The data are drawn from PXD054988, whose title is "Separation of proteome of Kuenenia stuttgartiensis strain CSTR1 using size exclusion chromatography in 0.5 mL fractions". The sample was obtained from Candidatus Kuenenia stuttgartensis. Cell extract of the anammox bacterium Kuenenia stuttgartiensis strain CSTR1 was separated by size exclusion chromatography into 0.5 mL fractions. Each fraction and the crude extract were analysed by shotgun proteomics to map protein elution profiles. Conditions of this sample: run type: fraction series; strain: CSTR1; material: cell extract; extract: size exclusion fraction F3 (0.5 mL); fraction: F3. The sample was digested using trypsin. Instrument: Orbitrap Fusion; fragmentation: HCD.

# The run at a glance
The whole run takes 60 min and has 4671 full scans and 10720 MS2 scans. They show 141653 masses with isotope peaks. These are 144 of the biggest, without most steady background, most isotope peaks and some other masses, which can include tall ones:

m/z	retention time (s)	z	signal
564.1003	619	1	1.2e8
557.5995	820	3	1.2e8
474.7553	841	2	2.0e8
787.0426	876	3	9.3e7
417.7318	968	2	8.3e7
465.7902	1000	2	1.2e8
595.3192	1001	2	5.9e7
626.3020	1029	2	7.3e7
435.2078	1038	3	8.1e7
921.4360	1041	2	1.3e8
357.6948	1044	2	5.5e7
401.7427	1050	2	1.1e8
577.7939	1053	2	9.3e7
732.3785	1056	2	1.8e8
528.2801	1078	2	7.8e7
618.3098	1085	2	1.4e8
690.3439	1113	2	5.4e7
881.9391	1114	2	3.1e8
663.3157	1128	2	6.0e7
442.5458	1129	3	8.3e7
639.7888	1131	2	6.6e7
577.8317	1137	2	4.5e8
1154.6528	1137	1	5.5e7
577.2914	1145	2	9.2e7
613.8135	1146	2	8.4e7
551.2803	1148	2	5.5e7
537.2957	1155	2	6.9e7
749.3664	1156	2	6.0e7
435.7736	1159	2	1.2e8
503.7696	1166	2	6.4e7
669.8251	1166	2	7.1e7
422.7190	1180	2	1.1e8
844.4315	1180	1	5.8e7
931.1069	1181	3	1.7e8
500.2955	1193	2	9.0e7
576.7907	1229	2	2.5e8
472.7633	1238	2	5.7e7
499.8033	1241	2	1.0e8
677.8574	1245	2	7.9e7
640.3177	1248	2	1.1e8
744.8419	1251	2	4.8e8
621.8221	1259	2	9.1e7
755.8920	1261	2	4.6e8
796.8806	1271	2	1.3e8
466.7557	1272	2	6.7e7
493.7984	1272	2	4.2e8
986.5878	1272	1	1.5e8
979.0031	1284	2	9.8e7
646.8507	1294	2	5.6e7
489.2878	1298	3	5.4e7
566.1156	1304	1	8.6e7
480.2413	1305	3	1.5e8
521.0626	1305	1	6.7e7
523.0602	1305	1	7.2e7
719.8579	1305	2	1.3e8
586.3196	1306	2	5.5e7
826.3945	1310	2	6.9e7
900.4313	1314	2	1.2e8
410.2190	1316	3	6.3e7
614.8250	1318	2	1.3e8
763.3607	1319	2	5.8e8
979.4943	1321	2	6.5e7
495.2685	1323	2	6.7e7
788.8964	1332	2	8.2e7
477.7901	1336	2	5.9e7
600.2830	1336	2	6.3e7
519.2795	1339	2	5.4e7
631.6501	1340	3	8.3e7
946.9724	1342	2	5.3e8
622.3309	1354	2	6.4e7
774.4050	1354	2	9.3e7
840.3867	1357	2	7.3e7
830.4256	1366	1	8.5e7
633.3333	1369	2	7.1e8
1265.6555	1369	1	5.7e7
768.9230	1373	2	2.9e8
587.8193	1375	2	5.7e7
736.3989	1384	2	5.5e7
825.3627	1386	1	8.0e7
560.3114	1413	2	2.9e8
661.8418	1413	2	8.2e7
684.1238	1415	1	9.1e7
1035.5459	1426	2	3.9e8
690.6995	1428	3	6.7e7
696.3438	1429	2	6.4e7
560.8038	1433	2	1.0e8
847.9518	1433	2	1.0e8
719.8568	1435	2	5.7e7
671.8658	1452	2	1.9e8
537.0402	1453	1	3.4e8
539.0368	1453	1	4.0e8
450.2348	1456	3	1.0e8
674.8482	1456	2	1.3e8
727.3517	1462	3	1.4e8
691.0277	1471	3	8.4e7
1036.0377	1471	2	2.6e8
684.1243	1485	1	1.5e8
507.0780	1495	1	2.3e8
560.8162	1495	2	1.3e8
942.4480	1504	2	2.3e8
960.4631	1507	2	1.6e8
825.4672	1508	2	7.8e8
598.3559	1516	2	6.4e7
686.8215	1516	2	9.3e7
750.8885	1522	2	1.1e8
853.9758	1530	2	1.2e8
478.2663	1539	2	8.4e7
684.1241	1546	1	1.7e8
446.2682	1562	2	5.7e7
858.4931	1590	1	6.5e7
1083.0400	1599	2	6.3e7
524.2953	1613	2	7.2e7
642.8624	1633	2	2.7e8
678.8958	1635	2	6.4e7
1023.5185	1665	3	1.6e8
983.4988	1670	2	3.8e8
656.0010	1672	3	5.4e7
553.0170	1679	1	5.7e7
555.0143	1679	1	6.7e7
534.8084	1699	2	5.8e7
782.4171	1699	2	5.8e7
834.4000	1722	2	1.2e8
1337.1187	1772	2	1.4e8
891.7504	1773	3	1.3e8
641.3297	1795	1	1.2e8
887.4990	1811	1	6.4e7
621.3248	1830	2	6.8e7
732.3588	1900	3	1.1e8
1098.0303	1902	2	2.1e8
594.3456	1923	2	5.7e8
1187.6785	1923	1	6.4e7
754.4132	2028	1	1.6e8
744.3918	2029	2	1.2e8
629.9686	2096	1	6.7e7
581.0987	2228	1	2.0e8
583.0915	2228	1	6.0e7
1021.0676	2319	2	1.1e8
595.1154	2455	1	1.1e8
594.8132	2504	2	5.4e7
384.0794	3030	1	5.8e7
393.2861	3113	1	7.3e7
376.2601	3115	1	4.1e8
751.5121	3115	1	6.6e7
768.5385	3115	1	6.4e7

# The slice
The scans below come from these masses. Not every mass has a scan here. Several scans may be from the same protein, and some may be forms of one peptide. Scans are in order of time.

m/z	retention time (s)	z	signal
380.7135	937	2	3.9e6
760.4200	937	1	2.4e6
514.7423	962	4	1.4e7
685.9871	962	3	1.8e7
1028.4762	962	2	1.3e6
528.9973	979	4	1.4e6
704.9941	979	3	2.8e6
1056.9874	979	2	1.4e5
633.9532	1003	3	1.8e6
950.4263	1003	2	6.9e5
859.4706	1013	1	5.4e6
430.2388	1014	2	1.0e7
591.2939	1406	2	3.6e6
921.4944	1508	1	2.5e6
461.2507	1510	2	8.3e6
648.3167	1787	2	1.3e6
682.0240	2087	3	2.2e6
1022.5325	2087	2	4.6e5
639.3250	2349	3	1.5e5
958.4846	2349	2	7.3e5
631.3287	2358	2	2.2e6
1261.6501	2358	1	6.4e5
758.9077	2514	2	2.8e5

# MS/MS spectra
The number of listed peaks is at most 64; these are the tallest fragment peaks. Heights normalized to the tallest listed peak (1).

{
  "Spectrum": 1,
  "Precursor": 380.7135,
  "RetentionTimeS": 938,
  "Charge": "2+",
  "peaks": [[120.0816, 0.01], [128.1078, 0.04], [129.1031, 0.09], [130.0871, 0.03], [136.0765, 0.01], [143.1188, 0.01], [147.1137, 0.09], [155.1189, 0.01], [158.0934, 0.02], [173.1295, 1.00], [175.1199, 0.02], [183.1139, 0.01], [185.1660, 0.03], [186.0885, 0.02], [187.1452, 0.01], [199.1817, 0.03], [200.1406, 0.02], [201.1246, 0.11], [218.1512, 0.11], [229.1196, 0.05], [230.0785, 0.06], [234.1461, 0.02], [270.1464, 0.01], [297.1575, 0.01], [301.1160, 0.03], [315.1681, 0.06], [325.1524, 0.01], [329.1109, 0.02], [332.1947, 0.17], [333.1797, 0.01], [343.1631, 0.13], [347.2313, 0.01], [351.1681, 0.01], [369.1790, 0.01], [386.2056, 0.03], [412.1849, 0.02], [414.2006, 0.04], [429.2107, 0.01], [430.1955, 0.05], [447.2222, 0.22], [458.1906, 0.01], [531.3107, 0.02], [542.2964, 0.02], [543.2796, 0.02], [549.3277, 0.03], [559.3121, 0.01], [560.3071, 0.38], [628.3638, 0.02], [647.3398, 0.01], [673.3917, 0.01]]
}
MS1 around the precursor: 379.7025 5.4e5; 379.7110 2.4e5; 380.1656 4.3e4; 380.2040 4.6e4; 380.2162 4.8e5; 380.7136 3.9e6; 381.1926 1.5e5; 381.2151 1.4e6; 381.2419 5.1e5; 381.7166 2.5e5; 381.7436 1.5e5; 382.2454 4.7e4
Candidates: {"SLIDNAK": "almost certain"}
Source protein: 4Fe-4S ferredoxin (KsCSTR_40350, Q1Q7P0, Kuenenia stuttgartiensis)
Explained peaks: {"173.1295": "a2", "560.3071": "y5", "447.2222": "y4", "332.1947": "y3", "343.1631": "int. IDN", "201.1246": "b2", "218.1512": "y2", "129.1031": "y1-18", "147.1137": "y1", "315.1681": "y3-17", "230.0785": "int. DN", "430.1955": "y4-17", "229.1196": "int. ID", "414.2006": "int. IDNA", "130.0871": "y1-17", "301.1160": "int. DNA", "158.0934": "int. NA-28", "200.1406": "y2-18", "186.0885": "int. NA", "543.2796": "b5", "542.2964": "y5-18", "673.3917": "y6", "429.2107": "y4-18", "183.1139": "b2-18"}

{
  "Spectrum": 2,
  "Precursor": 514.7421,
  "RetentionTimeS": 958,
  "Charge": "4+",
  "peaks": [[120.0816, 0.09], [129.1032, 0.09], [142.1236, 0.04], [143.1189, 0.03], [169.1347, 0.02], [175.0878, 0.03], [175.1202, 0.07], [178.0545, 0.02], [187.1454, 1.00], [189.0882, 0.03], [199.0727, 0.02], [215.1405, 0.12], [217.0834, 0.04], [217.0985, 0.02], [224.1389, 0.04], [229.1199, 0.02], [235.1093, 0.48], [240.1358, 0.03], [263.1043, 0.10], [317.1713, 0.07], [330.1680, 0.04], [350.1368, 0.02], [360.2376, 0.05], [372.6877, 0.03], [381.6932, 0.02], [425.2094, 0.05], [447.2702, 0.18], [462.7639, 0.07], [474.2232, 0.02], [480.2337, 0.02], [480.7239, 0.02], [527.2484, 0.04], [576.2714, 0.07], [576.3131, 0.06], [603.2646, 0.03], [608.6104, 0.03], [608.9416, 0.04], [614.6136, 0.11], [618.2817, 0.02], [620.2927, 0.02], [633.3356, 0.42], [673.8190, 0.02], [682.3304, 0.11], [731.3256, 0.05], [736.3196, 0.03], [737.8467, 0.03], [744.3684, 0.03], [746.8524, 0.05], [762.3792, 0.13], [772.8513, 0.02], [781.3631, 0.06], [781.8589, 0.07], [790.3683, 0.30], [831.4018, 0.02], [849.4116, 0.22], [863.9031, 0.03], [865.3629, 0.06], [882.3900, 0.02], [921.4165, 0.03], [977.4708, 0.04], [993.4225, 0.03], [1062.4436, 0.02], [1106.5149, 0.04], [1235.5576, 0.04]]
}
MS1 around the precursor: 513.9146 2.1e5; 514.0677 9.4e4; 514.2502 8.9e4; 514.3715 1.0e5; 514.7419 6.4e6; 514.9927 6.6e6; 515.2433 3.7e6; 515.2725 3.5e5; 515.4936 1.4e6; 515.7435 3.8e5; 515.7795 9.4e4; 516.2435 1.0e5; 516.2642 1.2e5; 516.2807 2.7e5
Candidates: {"TIDFSEKEEQSEGESGKR": "almost certain"}
Source protein: 4Fe-4S ferredoxin (KsCSTR_40350, Q1Q7P0, Kuenenia stuttgartiensis)
Explained peaks: {"187.1454": "a2", "235.1093": "int. FS", "633.3356": "y6", "790.3683": "y14^2", "849.4116": "y8", "447.2702": "y4", "762.3792": "y7", "215.1405": "b2", "614.6136": "y16^3", "682.3304": "y12^2", "263.1043": "int. DF", "120.0816": "F immonium", "317.1713": "y6^2", "175.1202": "y1", "781.8589": "y14-17^2", "576.2714": "y15^3", "781.3631": "y14-18^2", "576.3131": "y5", "746.8524": "y13^2", "425.2094": "y8^2", "360.2376": "y3", "1106.5149": "y10", "527.2484": "y14^3", "1235.5576": "y11", "224.1389": "y4^2", "330.1680": "b3", "977.4708": "y9", "217.0834": "int. SE", "863.9031": "y15^2", "921.4165": "y16^2", "372.6877": "y7-18^2", "737.8467": "y13-18^2", "189.0882": "int. SE-28", "744.3684": "y7-18", "474.2232": "int. SEKE", "831.4018": "y8-18", "618.2817": "y11^2", "480.2337": "y9-18^2", "217.0985": "int. FS-18", "673.8190": "y12-17^2", "350.1368": "int. DFS", "229.1199": "int. ID", "480.7239": "y9-17^2", "199.0727": "int. SE-18", "381.6932": "y7^2"}

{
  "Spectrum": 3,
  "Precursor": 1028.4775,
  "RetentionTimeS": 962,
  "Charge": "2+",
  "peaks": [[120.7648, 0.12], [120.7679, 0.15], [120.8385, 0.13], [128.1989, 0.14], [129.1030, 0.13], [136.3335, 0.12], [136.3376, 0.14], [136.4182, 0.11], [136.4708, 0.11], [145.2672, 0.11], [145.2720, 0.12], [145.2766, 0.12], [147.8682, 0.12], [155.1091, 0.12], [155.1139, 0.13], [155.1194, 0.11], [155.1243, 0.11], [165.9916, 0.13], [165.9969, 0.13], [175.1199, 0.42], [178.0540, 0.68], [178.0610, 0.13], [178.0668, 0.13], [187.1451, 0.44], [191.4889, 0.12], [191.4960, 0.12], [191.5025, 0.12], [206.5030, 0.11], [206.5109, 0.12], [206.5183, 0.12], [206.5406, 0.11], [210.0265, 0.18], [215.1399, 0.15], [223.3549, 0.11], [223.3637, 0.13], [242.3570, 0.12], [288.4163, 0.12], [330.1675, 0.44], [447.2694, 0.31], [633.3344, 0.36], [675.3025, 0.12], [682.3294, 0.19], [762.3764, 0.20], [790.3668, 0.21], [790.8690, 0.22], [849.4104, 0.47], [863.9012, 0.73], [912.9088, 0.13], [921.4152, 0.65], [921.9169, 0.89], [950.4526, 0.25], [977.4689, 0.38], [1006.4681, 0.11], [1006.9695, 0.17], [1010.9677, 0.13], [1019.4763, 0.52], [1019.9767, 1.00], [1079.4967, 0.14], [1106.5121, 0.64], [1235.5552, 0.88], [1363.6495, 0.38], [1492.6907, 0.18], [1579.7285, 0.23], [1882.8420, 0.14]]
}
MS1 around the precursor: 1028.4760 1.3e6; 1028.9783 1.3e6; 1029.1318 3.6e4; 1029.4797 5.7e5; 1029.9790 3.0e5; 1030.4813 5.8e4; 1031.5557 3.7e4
Same neutral mass as scan 2, in a different charge state and at about the same time. Shared peaks include scan 2's y8, y9, y10, y11, y12^2, y14^2, y15^2 and y16^2.
Candidates: {"TIDFSEKEEQSEGESGKR": "almost certain"}
Source protein: 4Fe-4S ferredoxin (KsCSTR_40350, Q1Q7P0, Kuenenia stuttgartiensis)
Explained peaks: {"1019.9767": "precursor-17^2", "921.9169": "y16^2 isotope", "1235.5552": "y11", "863.9012": "y15^2", "921.4152": "y16^2", "1106.5121": "y10", "1019.4763": "precursor-18^2", "849.4104": "y8", "330.1675": "b3", "187.1451": "a2", "175.1199": "y1", "977.4689": "y9", "1363.6495": "y12", "633.3344": "y6", "447.2694": "y4", "950.4526": "b8", "1579.7285": "y14", "790.8690": "y14^2 isotope", "790.3668": "y14^2", "762.3764": "y7", "682.3294": "y12^2", "1492.6907": "y13", "215.1399": "b2", "1079.4967": "b9", "912.9088": "y16-17^2", "675.3025": "b6-18"}

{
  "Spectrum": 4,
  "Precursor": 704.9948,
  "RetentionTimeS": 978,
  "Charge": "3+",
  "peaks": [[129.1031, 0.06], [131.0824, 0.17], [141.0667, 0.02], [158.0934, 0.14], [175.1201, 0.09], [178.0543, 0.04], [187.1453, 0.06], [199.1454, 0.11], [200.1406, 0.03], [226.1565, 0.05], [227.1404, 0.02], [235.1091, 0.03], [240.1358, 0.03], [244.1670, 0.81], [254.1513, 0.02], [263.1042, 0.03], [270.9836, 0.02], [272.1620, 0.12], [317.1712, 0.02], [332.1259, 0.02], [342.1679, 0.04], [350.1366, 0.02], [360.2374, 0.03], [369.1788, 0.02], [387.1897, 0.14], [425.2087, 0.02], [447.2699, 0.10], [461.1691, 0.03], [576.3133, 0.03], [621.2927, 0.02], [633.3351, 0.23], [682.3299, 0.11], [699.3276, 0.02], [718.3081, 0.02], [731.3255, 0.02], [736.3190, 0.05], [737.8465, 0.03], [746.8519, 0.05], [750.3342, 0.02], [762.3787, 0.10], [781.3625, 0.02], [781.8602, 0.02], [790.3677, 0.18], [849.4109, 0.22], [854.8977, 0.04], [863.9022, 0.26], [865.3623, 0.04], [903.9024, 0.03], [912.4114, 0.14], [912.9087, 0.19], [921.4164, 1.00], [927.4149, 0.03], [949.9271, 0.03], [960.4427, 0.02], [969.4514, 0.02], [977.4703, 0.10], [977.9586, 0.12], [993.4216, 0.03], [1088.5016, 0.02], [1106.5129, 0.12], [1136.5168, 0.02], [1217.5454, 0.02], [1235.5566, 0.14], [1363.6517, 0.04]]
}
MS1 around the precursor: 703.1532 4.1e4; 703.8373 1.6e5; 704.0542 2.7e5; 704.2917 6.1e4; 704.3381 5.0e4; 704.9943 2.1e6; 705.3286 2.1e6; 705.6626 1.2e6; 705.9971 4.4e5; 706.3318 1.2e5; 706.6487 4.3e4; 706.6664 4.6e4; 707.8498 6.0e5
Relative to scan 3, the neutral mass is about 57.02 Da heavier. Shared peaks include that scan's y9, y10, y11, y12, y12^2, y14^2, y15^2 and y16^2. Moved by the same mass: that scan's b2 to 272.1620, b3 to 387.1897, b9 to 1136.5168.
Candidates: {"(cam)-TIDFSEKEEQSEGESGKR": "highly likely"}
Source protein: 4Fe-4S ferredoxin (KsCSTR_40350, Q1Q7P0, Kuenenia stuttgartiensis)
Explained peaks: {"921.4164": "y16^2", "244.1670": "a2", "863.9022": "y15^2", "633.3351": "y6", "849.4109": "y8", "912.9087": "y16-17^2", "790.3677": "y14^2", "131.0824": "a1", "387.1897": "b3", "1235.5566": "y11", "158.0934": "y1-17", "912.4114": "y16-18^2", "977.9586": "y17^2", "272.1620": "b2", "1106.5129": "y10", "682.3299": "y12^2", "447.2699": "y4", "762.3787": "y7", "977.4703": "y9", "175.1201": "y1", "746.8519": "y13^2", "854.8977": "y15-18^2", "1363.6517": "y12", "235.1091": "int. FS", "263.1042": "int. DF", "360.2374": "y3", "576.3133": "y5", "737.8465": "y13-18^2", "332.1259": "int. DFS-18", "781.8602": "y14-17^2", "969.4514": "y17-17^2", "960.4427": "y9-17", "350.1366": "int. DFS", "781.3625": "y14-18^2", "369.1788": "b3-18", "254.1513": "b2-18", "699.3276": "precursor-17^3", "317.1712": "y6^2", "1217.5454": "y11-18", "425.2087": "y8^2", "1088.5016": "y10-18", "621.2927": "b5", "1136.5168": "b9", "750.3342": "b6"}

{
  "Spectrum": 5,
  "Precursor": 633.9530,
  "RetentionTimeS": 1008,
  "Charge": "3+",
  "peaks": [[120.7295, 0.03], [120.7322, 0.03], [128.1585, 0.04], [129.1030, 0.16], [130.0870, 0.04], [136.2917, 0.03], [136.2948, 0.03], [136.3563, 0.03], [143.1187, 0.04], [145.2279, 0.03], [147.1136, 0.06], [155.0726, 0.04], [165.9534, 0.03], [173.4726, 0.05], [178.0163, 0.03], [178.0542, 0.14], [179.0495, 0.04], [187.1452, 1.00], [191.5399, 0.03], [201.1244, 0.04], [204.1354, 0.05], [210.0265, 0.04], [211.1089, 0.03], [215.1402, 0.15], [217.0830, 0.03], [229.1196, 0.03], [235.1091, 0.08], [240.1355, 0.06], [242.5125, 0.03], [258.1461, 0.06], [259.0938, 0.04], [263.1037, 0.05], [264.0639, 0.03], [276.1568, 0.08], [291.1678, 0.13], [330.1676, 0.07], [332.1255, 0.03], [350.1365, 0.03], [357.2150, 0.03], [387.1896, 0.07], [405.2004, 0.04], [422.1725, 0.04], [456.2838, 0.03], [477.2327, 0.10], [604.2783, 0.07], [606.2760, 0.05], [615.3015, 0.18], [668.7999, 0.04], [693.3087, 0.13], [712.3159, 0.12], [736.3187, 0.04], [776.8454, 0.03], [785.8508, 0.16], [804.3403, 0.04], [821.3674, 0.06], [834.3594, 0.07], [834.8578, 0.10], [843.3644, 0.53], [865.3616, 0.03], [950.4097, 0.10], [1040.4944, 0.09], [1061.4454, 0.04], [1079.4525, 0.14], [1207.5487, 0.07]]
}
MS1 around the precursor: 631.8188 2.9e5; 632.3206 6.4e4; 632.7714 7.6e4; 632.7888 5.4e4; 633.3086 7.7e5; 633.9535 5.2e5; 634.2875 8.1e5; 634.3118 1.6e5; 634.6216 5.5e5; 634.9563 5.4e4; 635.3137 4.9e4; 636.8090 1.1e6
Relative to scan 2, the neutral mass is about 156.10 Da lighter. The peaks in common include that scan's b2 and b3. Moved by the same mass: that scan's y3 to 204.1354 (y2 here), y4 to 291.1678 (y3 here), y7 to 606.2760 (y6 here), y9 to 821.3674 (y8 here), y10 to 950.4097 (y9 here).
Candidates: {"TIDFSEKEEQSEGESGK": "almost certain"}
Source protein: 4Fe-4S ferredoxin (KsCSTR_40350, Q1Q7P0, Kuenenia stuttgartiensis)
Explained peaks: {"187.1452": "a2", "843.3644": "y15^2", "129.1030": "y1-18", "785.8508": "y14^2", "215.1402": "b2", "1079.4525": "y10", "291.1678": "y3", "693.3087": "b6", "712.3159": "b12^2", "477.2327": "b4", "834.8578": "y15-17^2", "950.4097": "y9", "235.1091": "int. FS", "604.2783": "b10^2", "1207.5487": "b10", "330.1676": "b3", "834.3594": "y15-18^2", "387.1896": "int. EKE", "258.1461": "int. EK", "240.1355": "int. EK-18", "821.3674": "y8", "147.1136": "y1", "606.2760": "y6", "204.1354": "y2", "263.1037": "int. DF", "668.7999": "y12^2", "259.0938": "int. EE", "804.3403": "y8-17", "1061.4454": "y10-18", "201.1244": "int. ID-28", "130.0870": "y1-17", "229.1196": "int. ID", "350.1365": "int. DFS", "217.0830": "int. SE", "332.1255": "int. DFS-18", "776.8454": "y14-18^2"}

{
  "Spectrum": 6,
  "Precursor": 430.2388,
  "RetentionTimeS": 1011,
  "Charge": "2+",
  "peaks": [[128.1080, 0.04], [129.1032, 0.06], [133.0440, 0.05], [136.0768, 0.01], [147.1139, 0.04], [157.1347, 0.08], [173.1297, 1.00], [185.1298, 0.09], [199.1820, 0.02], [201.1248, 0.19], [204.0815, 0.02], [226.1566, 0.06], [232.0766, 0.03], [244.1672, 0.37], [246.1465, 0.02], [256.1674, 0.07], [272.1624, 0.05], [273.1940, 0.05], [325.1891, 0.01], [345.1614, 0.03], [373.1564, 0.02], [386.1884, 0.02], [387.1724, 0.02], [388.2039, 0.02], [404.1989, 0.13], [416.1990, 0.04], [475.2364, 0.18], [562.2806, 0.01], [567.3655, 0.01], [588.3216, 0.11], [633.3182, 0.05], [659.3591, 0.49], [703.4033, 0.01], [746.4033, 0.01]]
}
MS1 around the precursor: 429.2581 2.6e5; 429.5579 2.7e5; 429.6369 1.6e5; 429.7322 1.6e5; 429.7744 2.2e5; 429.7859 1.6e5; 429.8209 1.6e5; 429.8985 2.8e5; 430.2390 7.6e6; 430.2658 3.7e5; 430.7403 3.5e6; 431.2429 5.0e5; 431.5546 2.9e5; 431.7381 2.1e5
Candidates: {"SIAIAC(cam)PK": "almost certain"}
Source protein: 4Fe-4S ferredoxin (KsCSTR_40350, Q1Q7P0, Kuenenia stuttgartiensis)
Explained peaks: {"173.1297": "a2", "659.3591": "y6", "244.1672": "y2", "201.1248": "b2", "475.2364": "y4", "404.1989": "y3", "588.3216": "y5", "185.1298": "int. IA", "157.1347": "int. IA-28", "256.1674": "int. AIA", "129.1032": "y1-18", "226.1566": "y2-18", "272.1624": "b3", "133.0440": "C(cam) immonium", "416.1990": "int. AIAC(cam)", "147.1139": "y1", "232.0766": "int. AC(cam)", "345.1614": "int. IAC(cam)", "386.1884": "y3-18", "387.1724": "y3-17", "204.0815": "int. AC(cam)-28"}

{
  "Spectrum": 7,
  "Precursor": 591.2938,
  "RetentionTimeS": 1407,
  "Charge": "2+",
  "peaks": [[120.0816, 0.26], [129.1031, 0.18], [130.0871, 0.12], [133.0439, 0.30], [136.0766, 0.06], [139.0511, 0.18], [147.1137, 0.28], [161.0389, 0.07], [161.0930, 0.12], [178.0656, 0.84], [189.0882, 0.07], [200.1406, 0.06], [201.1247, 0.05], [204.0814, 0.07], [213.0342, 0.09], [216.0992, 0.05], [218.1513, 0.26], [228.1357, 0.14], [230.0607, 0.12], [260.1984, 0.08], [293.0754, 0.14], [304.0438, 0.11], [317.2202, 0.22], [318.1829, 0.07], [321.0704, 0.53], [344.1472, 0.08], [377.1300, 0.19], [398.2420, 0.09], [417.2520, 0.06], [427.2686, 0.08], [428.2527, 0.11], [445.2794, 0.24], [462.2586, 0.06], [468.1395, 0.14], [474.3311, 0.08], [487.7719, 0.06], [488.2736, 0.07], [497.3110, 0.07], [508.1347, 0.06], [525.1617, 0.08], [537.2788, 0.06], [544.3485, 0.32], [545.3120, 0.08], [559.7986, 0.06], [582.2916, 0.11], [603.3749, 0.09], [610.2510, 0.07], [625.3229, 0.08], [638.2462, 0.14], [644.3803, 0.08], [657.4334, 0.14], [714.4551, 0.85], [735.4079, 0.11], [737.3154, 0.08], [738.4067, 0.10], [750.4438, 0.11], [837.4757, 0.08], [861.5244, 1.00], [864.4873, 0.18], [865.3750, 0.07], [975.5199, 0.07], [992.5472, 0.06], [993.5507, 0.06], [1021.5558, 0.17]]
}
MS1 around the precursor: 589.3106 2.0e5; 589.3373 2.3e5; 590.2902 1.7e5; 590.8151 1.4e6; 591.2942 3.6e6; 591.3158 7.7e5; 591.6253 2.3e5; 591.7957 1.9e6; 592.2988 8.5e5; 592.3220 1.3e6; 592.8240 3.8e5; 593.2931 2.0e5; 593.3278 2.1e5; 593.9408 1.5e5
Candidates: {"C(cam)C(cam)FGLVQVAK": "almost certain"}
Source protein: 4Fe-4S ferredoxin (KsCSTR_40350, Q1Q7P0, Kuenenia stuttgartiensis)
Explained peaks: {"861.5244": "y8", "714.4551": "y7", "321.0704": "b2", "544.3485": "y5", "133.0439": "a1", "147.1137": "y1", "218.1513": "y2", "120.0816": "F immonium", "445.2794": "y4", "317.2202": "y3", "129.1031": "y1-18", "1021.5558": "y9", "228.1357": "int. VQ", "468.1395": "b3", "293.0754": "a2", "638.2462": "b5", "657.4334": "y6", "130.0871": "y1-17", "582.2916": "precursor-18^2", "428.2527": "y4-17", "398.2420": "int. GLVQ", "525.1617": "b4", "427.2686": "y4-18", "737.3154": "b6", "610.2510": "a5", "318.1829": "int. FGL", "865.3750": "b7", "200.1406": "y2-18", "417.2520": "int. FGLV", "201.1247": "y2-17"}

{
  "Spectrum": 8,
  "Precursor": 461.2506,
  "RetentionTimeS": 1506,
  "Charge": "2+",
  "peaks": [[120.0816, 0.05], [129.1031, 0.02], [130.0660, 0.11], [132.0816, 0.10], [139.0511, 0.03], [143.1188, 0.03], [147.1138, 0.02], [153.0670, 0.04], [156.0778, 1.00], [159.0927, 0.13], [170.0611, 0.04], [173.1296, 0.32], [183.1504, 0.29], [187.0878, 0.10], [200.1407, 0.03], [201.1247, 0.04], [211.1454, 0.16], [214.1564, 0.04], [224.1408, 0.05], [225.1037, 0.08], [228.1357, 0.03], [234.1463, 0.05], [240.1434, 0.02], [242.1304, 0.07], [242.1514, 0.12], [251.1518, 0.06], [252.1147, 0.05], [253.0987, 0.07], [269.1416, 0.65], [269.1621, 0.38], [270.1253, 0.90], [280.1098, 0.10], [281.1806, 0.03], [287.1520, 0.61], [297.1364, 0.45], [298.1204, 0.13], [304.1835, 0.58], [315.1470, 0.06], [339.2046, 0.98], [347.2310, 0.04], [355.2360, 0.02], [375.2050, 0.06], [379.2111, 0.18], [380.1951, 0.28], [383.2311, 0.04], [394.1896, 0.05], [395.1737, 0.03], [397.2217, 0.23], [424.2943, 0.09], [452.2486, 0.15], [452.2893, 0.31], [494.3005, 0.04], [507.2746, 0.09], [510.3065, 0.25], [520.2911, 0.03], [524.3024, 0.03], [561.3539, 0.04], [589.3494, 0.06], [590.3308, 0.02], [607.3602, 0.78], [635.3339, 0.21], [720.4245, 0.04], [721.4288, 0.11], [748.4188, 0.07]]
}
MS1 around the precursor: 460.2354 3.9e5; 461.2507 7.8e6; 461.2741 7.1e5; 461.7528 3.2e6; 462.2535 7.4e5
Candidates: {"QWPIQLH": "almost certain"}
Source protein: 4Fe-4S ferredoxin (KsCSTR_40350, Q1Q7P0, Kuenenia stuttgartiensis)
Explained peaks: {"156.0778": "y1", "339.2046": "int. PIQ", "607.3602": "y5", "287.1520": "a2", "304.1835": "y5^2", "297.1364": "b2-18", "269.1621": "y2", "452.2893": "int. PIQL", "183.1504": "int. PI-28", "380.1951": "y3-17", "510.3065": "y4", "397.2217": "y3", "635.3339": "b5-18", "379.2111": "y3-18", "211.1454": "int. PI", "452.2486": "precursor-18^2", "159.0927": "W immonium", "298.1204": "b2-17", "242.1514": "int. IQ", "507.2746": "b4-18", "748.4188": "b6-18", "251.1518": "y2-18", "315.1470": "b2", "394.1896": "b3-18", "214.1564": "int. IQ-28", "395.1737": "b3-17", "355.2360": "int. IQL", "590.3308": "y5-17"}

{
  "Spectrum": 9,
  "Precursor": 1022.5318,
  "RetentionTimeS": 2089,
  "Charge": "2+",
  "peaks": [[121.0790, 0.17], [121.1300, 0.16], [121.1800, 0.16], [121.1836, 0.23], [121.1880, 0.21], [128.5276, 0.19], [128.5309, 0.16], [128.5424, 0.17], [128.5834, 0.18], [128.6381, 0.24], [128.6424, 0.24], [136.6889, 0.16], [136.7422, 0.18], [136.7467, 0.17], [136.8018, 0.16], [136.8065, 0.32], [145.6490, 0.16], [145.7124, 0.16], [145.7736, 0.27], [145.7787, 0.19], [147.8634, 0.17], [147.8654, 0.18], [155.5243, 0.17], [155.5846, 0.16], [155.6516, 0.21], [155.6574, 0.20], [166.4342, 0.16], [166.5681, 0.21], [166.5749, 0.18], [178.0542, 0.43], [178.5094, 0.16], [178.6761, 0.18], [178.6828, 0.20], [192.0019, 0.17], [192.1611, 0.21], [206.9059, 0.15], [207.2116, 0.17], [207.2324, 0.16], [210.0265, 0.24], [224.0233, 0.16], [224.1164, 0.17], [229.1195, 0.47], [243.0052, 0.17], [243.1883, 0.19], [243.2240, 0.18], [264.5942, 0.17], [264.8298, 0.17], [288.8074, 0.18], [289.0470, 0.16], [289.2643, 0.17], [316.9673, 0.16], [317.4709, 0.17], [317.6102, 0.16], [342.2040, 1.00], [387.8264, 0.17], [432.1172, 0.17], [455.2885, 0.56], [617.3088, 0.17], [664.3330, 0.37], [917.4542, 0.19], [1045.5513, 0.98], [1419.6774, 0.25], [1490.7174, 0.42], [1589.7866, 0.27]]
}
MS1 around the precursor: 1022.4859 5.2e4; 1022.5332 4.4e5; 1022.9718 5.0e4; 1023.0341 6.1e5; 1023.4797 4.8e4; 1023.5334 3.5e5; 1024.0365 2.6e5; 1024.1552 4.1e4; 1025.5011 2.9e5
Candidates: {"DILLVADC(cam)VPFALADFHK": "highly likely"}
Source protein: 4Fe-4S ferredoxin (KsCSTR_40350, Q1Q7P0, Kuenenia stuttgartiensis)
Explained peaks: {"342.2040": "b3", "1045.5513": "y9", "455.2885": "b4", "229.1195": "b2", "1490.7174": "y13", "1589.7866": "y14", "1419.6774": "y12", "617.3088": "y5"}

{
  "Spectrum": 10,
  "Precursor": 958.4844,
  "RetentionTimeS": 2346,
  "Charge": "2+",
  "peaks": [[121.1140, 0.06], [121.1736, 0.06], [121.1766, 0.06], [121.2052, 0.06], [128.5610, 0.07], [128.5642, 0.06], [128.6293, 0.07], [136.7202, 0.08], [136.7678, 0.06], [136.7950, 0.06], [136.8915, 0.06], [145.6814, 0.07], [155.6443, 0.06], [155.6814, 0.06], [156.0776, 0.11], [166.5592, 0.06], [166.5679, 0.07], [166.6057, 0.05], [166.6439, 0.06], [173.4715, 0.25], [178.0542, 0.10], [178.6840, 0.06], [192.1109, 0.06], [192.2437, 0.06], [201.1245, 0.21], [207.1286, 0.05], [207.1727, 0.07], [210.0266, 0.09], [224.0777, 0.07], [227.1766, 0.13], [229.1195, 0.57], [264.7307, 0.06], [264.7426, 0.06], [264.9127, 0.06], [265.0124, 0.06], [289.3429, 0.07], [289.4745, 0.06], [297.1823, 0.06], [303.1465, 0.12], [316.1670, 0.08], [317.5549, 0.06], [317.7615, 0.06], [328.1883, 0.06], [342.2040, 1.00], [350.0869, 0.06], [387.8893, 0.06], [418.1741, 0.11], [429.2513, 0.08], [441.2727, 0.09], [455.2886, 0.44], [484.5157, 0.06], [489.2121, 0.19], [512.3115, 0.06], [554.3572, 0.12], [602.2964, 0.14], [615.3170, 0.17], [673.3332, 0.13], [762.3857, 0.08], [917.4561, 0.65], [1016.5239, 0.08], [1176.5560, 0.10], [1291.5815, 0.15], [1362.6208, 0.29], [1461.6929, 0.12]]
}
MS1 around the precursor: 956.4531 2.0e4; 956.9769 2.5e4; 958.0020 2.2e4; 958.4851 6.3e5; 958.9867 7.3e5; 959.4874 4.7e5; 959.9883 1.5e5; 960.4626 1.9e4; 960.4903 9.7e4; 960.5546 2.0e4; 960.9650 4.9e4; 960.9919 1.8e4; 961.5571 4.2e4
Relative to scan 9, this peptide measures about 128.09 Da lighter. Recurring here: scan 9's b2, b3 and b4. Moved by the same mass: scan 9's y5 to 489.2121 (y4 here), y9 to 917.4561 (y8 here), y12 to 1291.5815 (y11 here), y13 to 1362.6208 (y12 here), y14 to 1461.6929 (y13 here).
Candidates: {"DILLVADC(cam)VPFALADFH": "almost certain"}
Source protein: 4Fe-4S ferredoxin (KsCSTR_40350, Q1Q7P0, Kuenenia stuttgartiensis)
Explained peaks: {"342.2040": "b3", "917.4561": "y8", "229.1195": "b2", "455.2886": "b4", "1362.6208": "y12", "201.1245": "a2", "489.2121": "y4", "615.3170": "int. PFALAD", "1291.5815": "y11", "602.2964": "y5", "673.3332": "y6", "227.1766": "int. IL", "554.3572": "b5", "1461.6929": "y13", "303.1465": "y2", "156.0776": "y1", "418.1741": "y3", "1176.5560": "y10", "429.2513": "int. PFAL", "1016.5239": "y9", "316.1670": "int. PFA"}

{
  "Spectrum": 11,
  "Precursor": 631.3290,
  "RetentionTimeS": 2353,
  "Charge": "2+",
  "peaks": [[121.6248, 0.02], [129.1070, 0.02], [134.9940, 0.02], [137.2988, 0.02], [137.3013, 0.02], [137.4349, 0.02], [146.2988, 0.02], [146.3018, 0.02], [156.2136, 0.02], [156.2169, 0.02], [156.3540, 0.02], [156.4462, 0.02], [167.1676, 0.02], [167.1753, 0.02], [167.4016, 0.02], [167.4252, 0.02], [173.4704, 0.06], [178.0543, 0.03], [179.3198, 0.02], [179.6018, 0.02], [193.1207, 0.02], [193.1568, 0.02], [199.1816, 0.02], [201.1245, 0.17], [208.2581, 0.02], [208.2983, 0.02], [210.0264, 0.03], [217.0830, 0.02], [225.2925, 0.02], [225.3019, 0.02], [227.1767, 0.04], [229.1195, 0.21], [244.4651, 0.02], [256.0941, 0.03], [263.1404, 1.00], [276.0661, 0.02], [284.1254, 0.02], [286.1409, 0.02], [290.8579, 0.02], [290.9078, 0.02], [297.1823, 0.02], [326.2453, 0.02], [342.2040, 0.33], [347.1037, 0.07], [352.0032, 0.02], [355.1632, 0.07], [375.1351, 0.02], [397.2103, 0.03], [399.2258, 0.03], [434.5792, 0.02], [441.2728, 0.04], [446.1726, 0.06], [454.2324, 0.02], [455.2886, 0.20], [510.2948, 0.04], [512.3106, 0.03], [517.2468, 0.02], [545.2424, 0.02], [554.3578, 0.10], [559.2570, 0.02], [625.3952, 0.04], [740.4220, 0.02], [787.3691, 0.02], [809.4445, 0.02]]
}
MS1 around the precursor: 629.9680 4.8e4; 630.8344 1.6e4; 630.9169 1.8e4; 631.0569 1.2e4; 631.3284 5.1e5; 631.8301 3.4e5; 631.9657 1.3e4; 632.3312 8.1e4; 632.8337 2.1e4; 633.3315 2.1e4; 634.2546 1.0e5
Compared with scan 10, this peptide measures about 654.31 Da lighter. Recurring here: that scan's b2, b3, b4 and b5. Moved by the same mass: that scan's y8 to 263.1404 (y2 here).
Candidates: {"DILLVADC(cam)VPF": "almost certain"}
Source protein: 4Fe-4S ferredoxin (KsCSTR_40350, Q1Q7P0, Kuenenia stuttgartiensis)
Explained peaks: {"263.1404": "y2", "342.2040": "b3", "229.1195": "b2", "455.2886": "b4", "201.1245": "a2", "554.3578": "b5", "347.1037": "int. ADC(cam)", "446.1726": "int. VADC(cam)", "625.3952": "b6", "227.1767": "int. IL", "399.2258": "int. LVAD", "199.1816": "int. IL-28", "326.2453": "int. LLV", "276.0661": "int. DC(cam)", "375.1351": "int. DC(cam)V", "740.4220": "b7", "286.1409": "int. VAD"}

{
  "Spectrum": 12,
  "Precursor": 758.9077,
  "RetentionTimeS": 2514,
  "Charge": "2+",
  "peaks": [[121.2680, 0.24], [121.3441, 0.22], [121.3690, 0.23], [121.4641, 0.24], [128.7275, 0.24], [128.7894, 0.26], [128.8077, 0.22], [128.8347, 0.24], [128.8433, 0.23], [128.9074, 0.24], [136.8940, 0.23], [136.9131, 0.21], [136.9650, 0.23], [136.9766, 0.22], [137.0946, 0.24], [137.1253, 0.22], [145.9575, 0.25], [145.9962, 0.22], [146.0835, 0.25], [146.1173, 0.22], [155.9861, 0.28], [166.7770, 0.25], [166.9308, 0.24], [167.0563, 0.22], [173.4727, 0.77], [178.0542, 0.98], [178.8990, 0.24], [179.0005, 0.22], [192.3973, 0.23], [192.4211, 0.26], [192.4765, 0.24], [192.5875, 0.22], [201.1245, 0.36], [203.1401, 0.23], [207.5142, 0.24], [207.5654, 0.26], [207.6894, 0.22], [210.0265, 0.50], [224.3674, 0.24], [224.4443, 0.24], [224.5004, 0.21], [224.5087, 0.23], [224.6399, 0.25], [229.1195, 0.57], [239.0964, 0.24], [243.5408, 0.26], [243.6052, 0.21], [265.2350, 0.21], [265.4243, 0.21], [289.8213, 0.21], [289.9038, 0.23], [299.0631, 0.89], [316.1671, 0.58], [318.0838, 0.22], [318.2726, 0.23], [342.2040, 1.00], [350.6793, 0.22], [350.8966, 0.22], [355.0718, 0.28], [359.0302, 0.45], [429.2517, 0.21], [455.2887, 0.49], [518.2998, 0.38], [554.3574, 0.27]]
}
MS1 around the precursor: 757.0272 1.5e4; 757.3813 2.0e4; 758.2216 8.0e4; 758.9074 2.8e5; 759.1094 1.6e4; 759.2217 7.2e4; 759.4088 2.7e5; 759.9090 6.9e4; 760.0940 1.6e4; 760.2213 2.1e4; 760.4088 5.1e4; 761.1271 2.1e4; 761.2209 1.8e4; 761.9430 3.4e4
Against scan 11, this peptide measures about 255.16 Da heavier. Recurring here: scan 11's b2, b3, b4 and b5. Moved by the same mass: that scan's y2 to 518.2998 (y5 here).
Candidates: {"DILLVADC(cam)VPFALA": "more likely than not"}
Source protein: 4Fe-4S ferredoxin (KsCSTR_40350, Q1Q7P0, Kuenenia stuttgartiensis), if the peptide is right
Explained peaks: {"342.2040": "b3", "229.1195": "b2", "455.2887": "b4", "518.2998": "y5", "201.1245": "a2", "554.3574": "b5", "203.1401": "y2"}

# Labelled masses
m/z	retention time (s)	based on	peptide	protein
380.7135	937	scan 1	SLIDNAK	4Fe-4S ferredoxin (Q1Q7P0)
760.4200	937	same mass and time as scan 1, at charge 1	SLIDNAK	4Fe-4S ferredoxin (Q1Q7P0)
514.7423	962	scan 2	TIDFSEKEEQSEGESGKR	4Fe-4S ferredoxin (Q1Q7P0)
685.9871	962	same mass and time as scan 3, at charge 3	TIDFSEKEEQSEGESGKR	4Fe-4S ferredoxin (Q1Q7P0)
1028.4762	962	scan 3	TIDFSEKEEQSEGESGKR	4Fe-4S ferredoxin (Q1Q7P0)
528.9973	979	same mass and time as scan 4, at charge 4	(cam)-TIDFSEKEEQSEGESGKR	4Fe-4S ferredoxin (Q1Q7P0)
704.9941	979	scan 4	(cam)-TIDFSEKEEQSEGESGKR	4Fe-4S ferredoxin (Q1Q7P0)
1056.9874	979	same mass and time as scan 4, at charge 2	(cam)-TIDFSEKEEQSEGESGKR	4Fe-4S ferredoxin (Q1Q7P0)
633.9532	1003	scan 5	TIDFSEKEEQSEGESGK	4Fe-4S ferredoxin (Q1Q7P0)
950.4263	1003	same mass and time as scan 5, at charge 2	TIDFSEKEEQSEGESGK	4Fe-4S ferredoxin (Q1Q7P0)
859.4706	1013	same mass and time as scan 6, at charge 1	SIAIAC(cam)PK	4Fe-4S ferredoxin (Q1Q7P0)
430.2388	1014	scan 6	SIAIAC(cam)PK	4Fe-4S ferredoxin (Q1Q7P0)
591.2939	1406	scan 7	C(cam)C(cam)FGLVQVAK	4Fe-4S ferredoxin (Q1Q7P0)
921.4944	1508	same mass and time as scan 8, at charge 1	QWPIQLH	4Fe-4S ferredoxin (Q1Q7P0)
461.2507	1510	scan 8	QWPIQLH	4Fe-4S ferredoxin (Q1Q7P0)
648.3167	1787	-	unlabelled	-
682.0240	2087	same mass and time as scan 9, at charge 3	DILLVADC(cam)VPFALADFHK	4Fe-4S ferredoxin (Q1Q7P0)
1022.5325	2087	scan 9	DILLVADC(cam)VPFALADFHK	4Fe-4S ferredoxin (Q1Q7P0)
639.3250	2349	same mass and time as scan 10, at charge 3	DILLVADC(cam)VPFALADFH	4Fe-4S ferredoxin (Q1Q7P0)
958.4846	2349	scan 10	DILLVADC(cam)VPFALADFH	4Fe-4S ferredoxin (Q1Q7P0)
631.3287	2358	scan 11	DILLVADC(cam)VPF	4Fe-4S ferredoxin (Q1Q7P0)
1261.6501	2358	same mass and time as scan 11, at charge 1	DILLVADC(cam)VPF	4Fe-4S ferredoxin (Q1Q7P0)
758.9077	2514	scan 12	DILLVADC(cam)VPFALA (uncertain)	4Fe-4S ferredoxin (Q1Q7P0), if the peptide is right

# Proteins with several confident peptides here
- Scans 1, 2, 3, 4, 5, 6, 7, 8, 9, 10 and 11: 9 peptides of 4Fe-4S ferredoxin (KsCSTR_40350, Q1Q7P0, Kuenenia stuttgartiensis). These scans cover residues 9-26, 32-38, 51-68, 75-82, 96-102 and 115-124 of its 153 residues. Scan 12 may belong here too.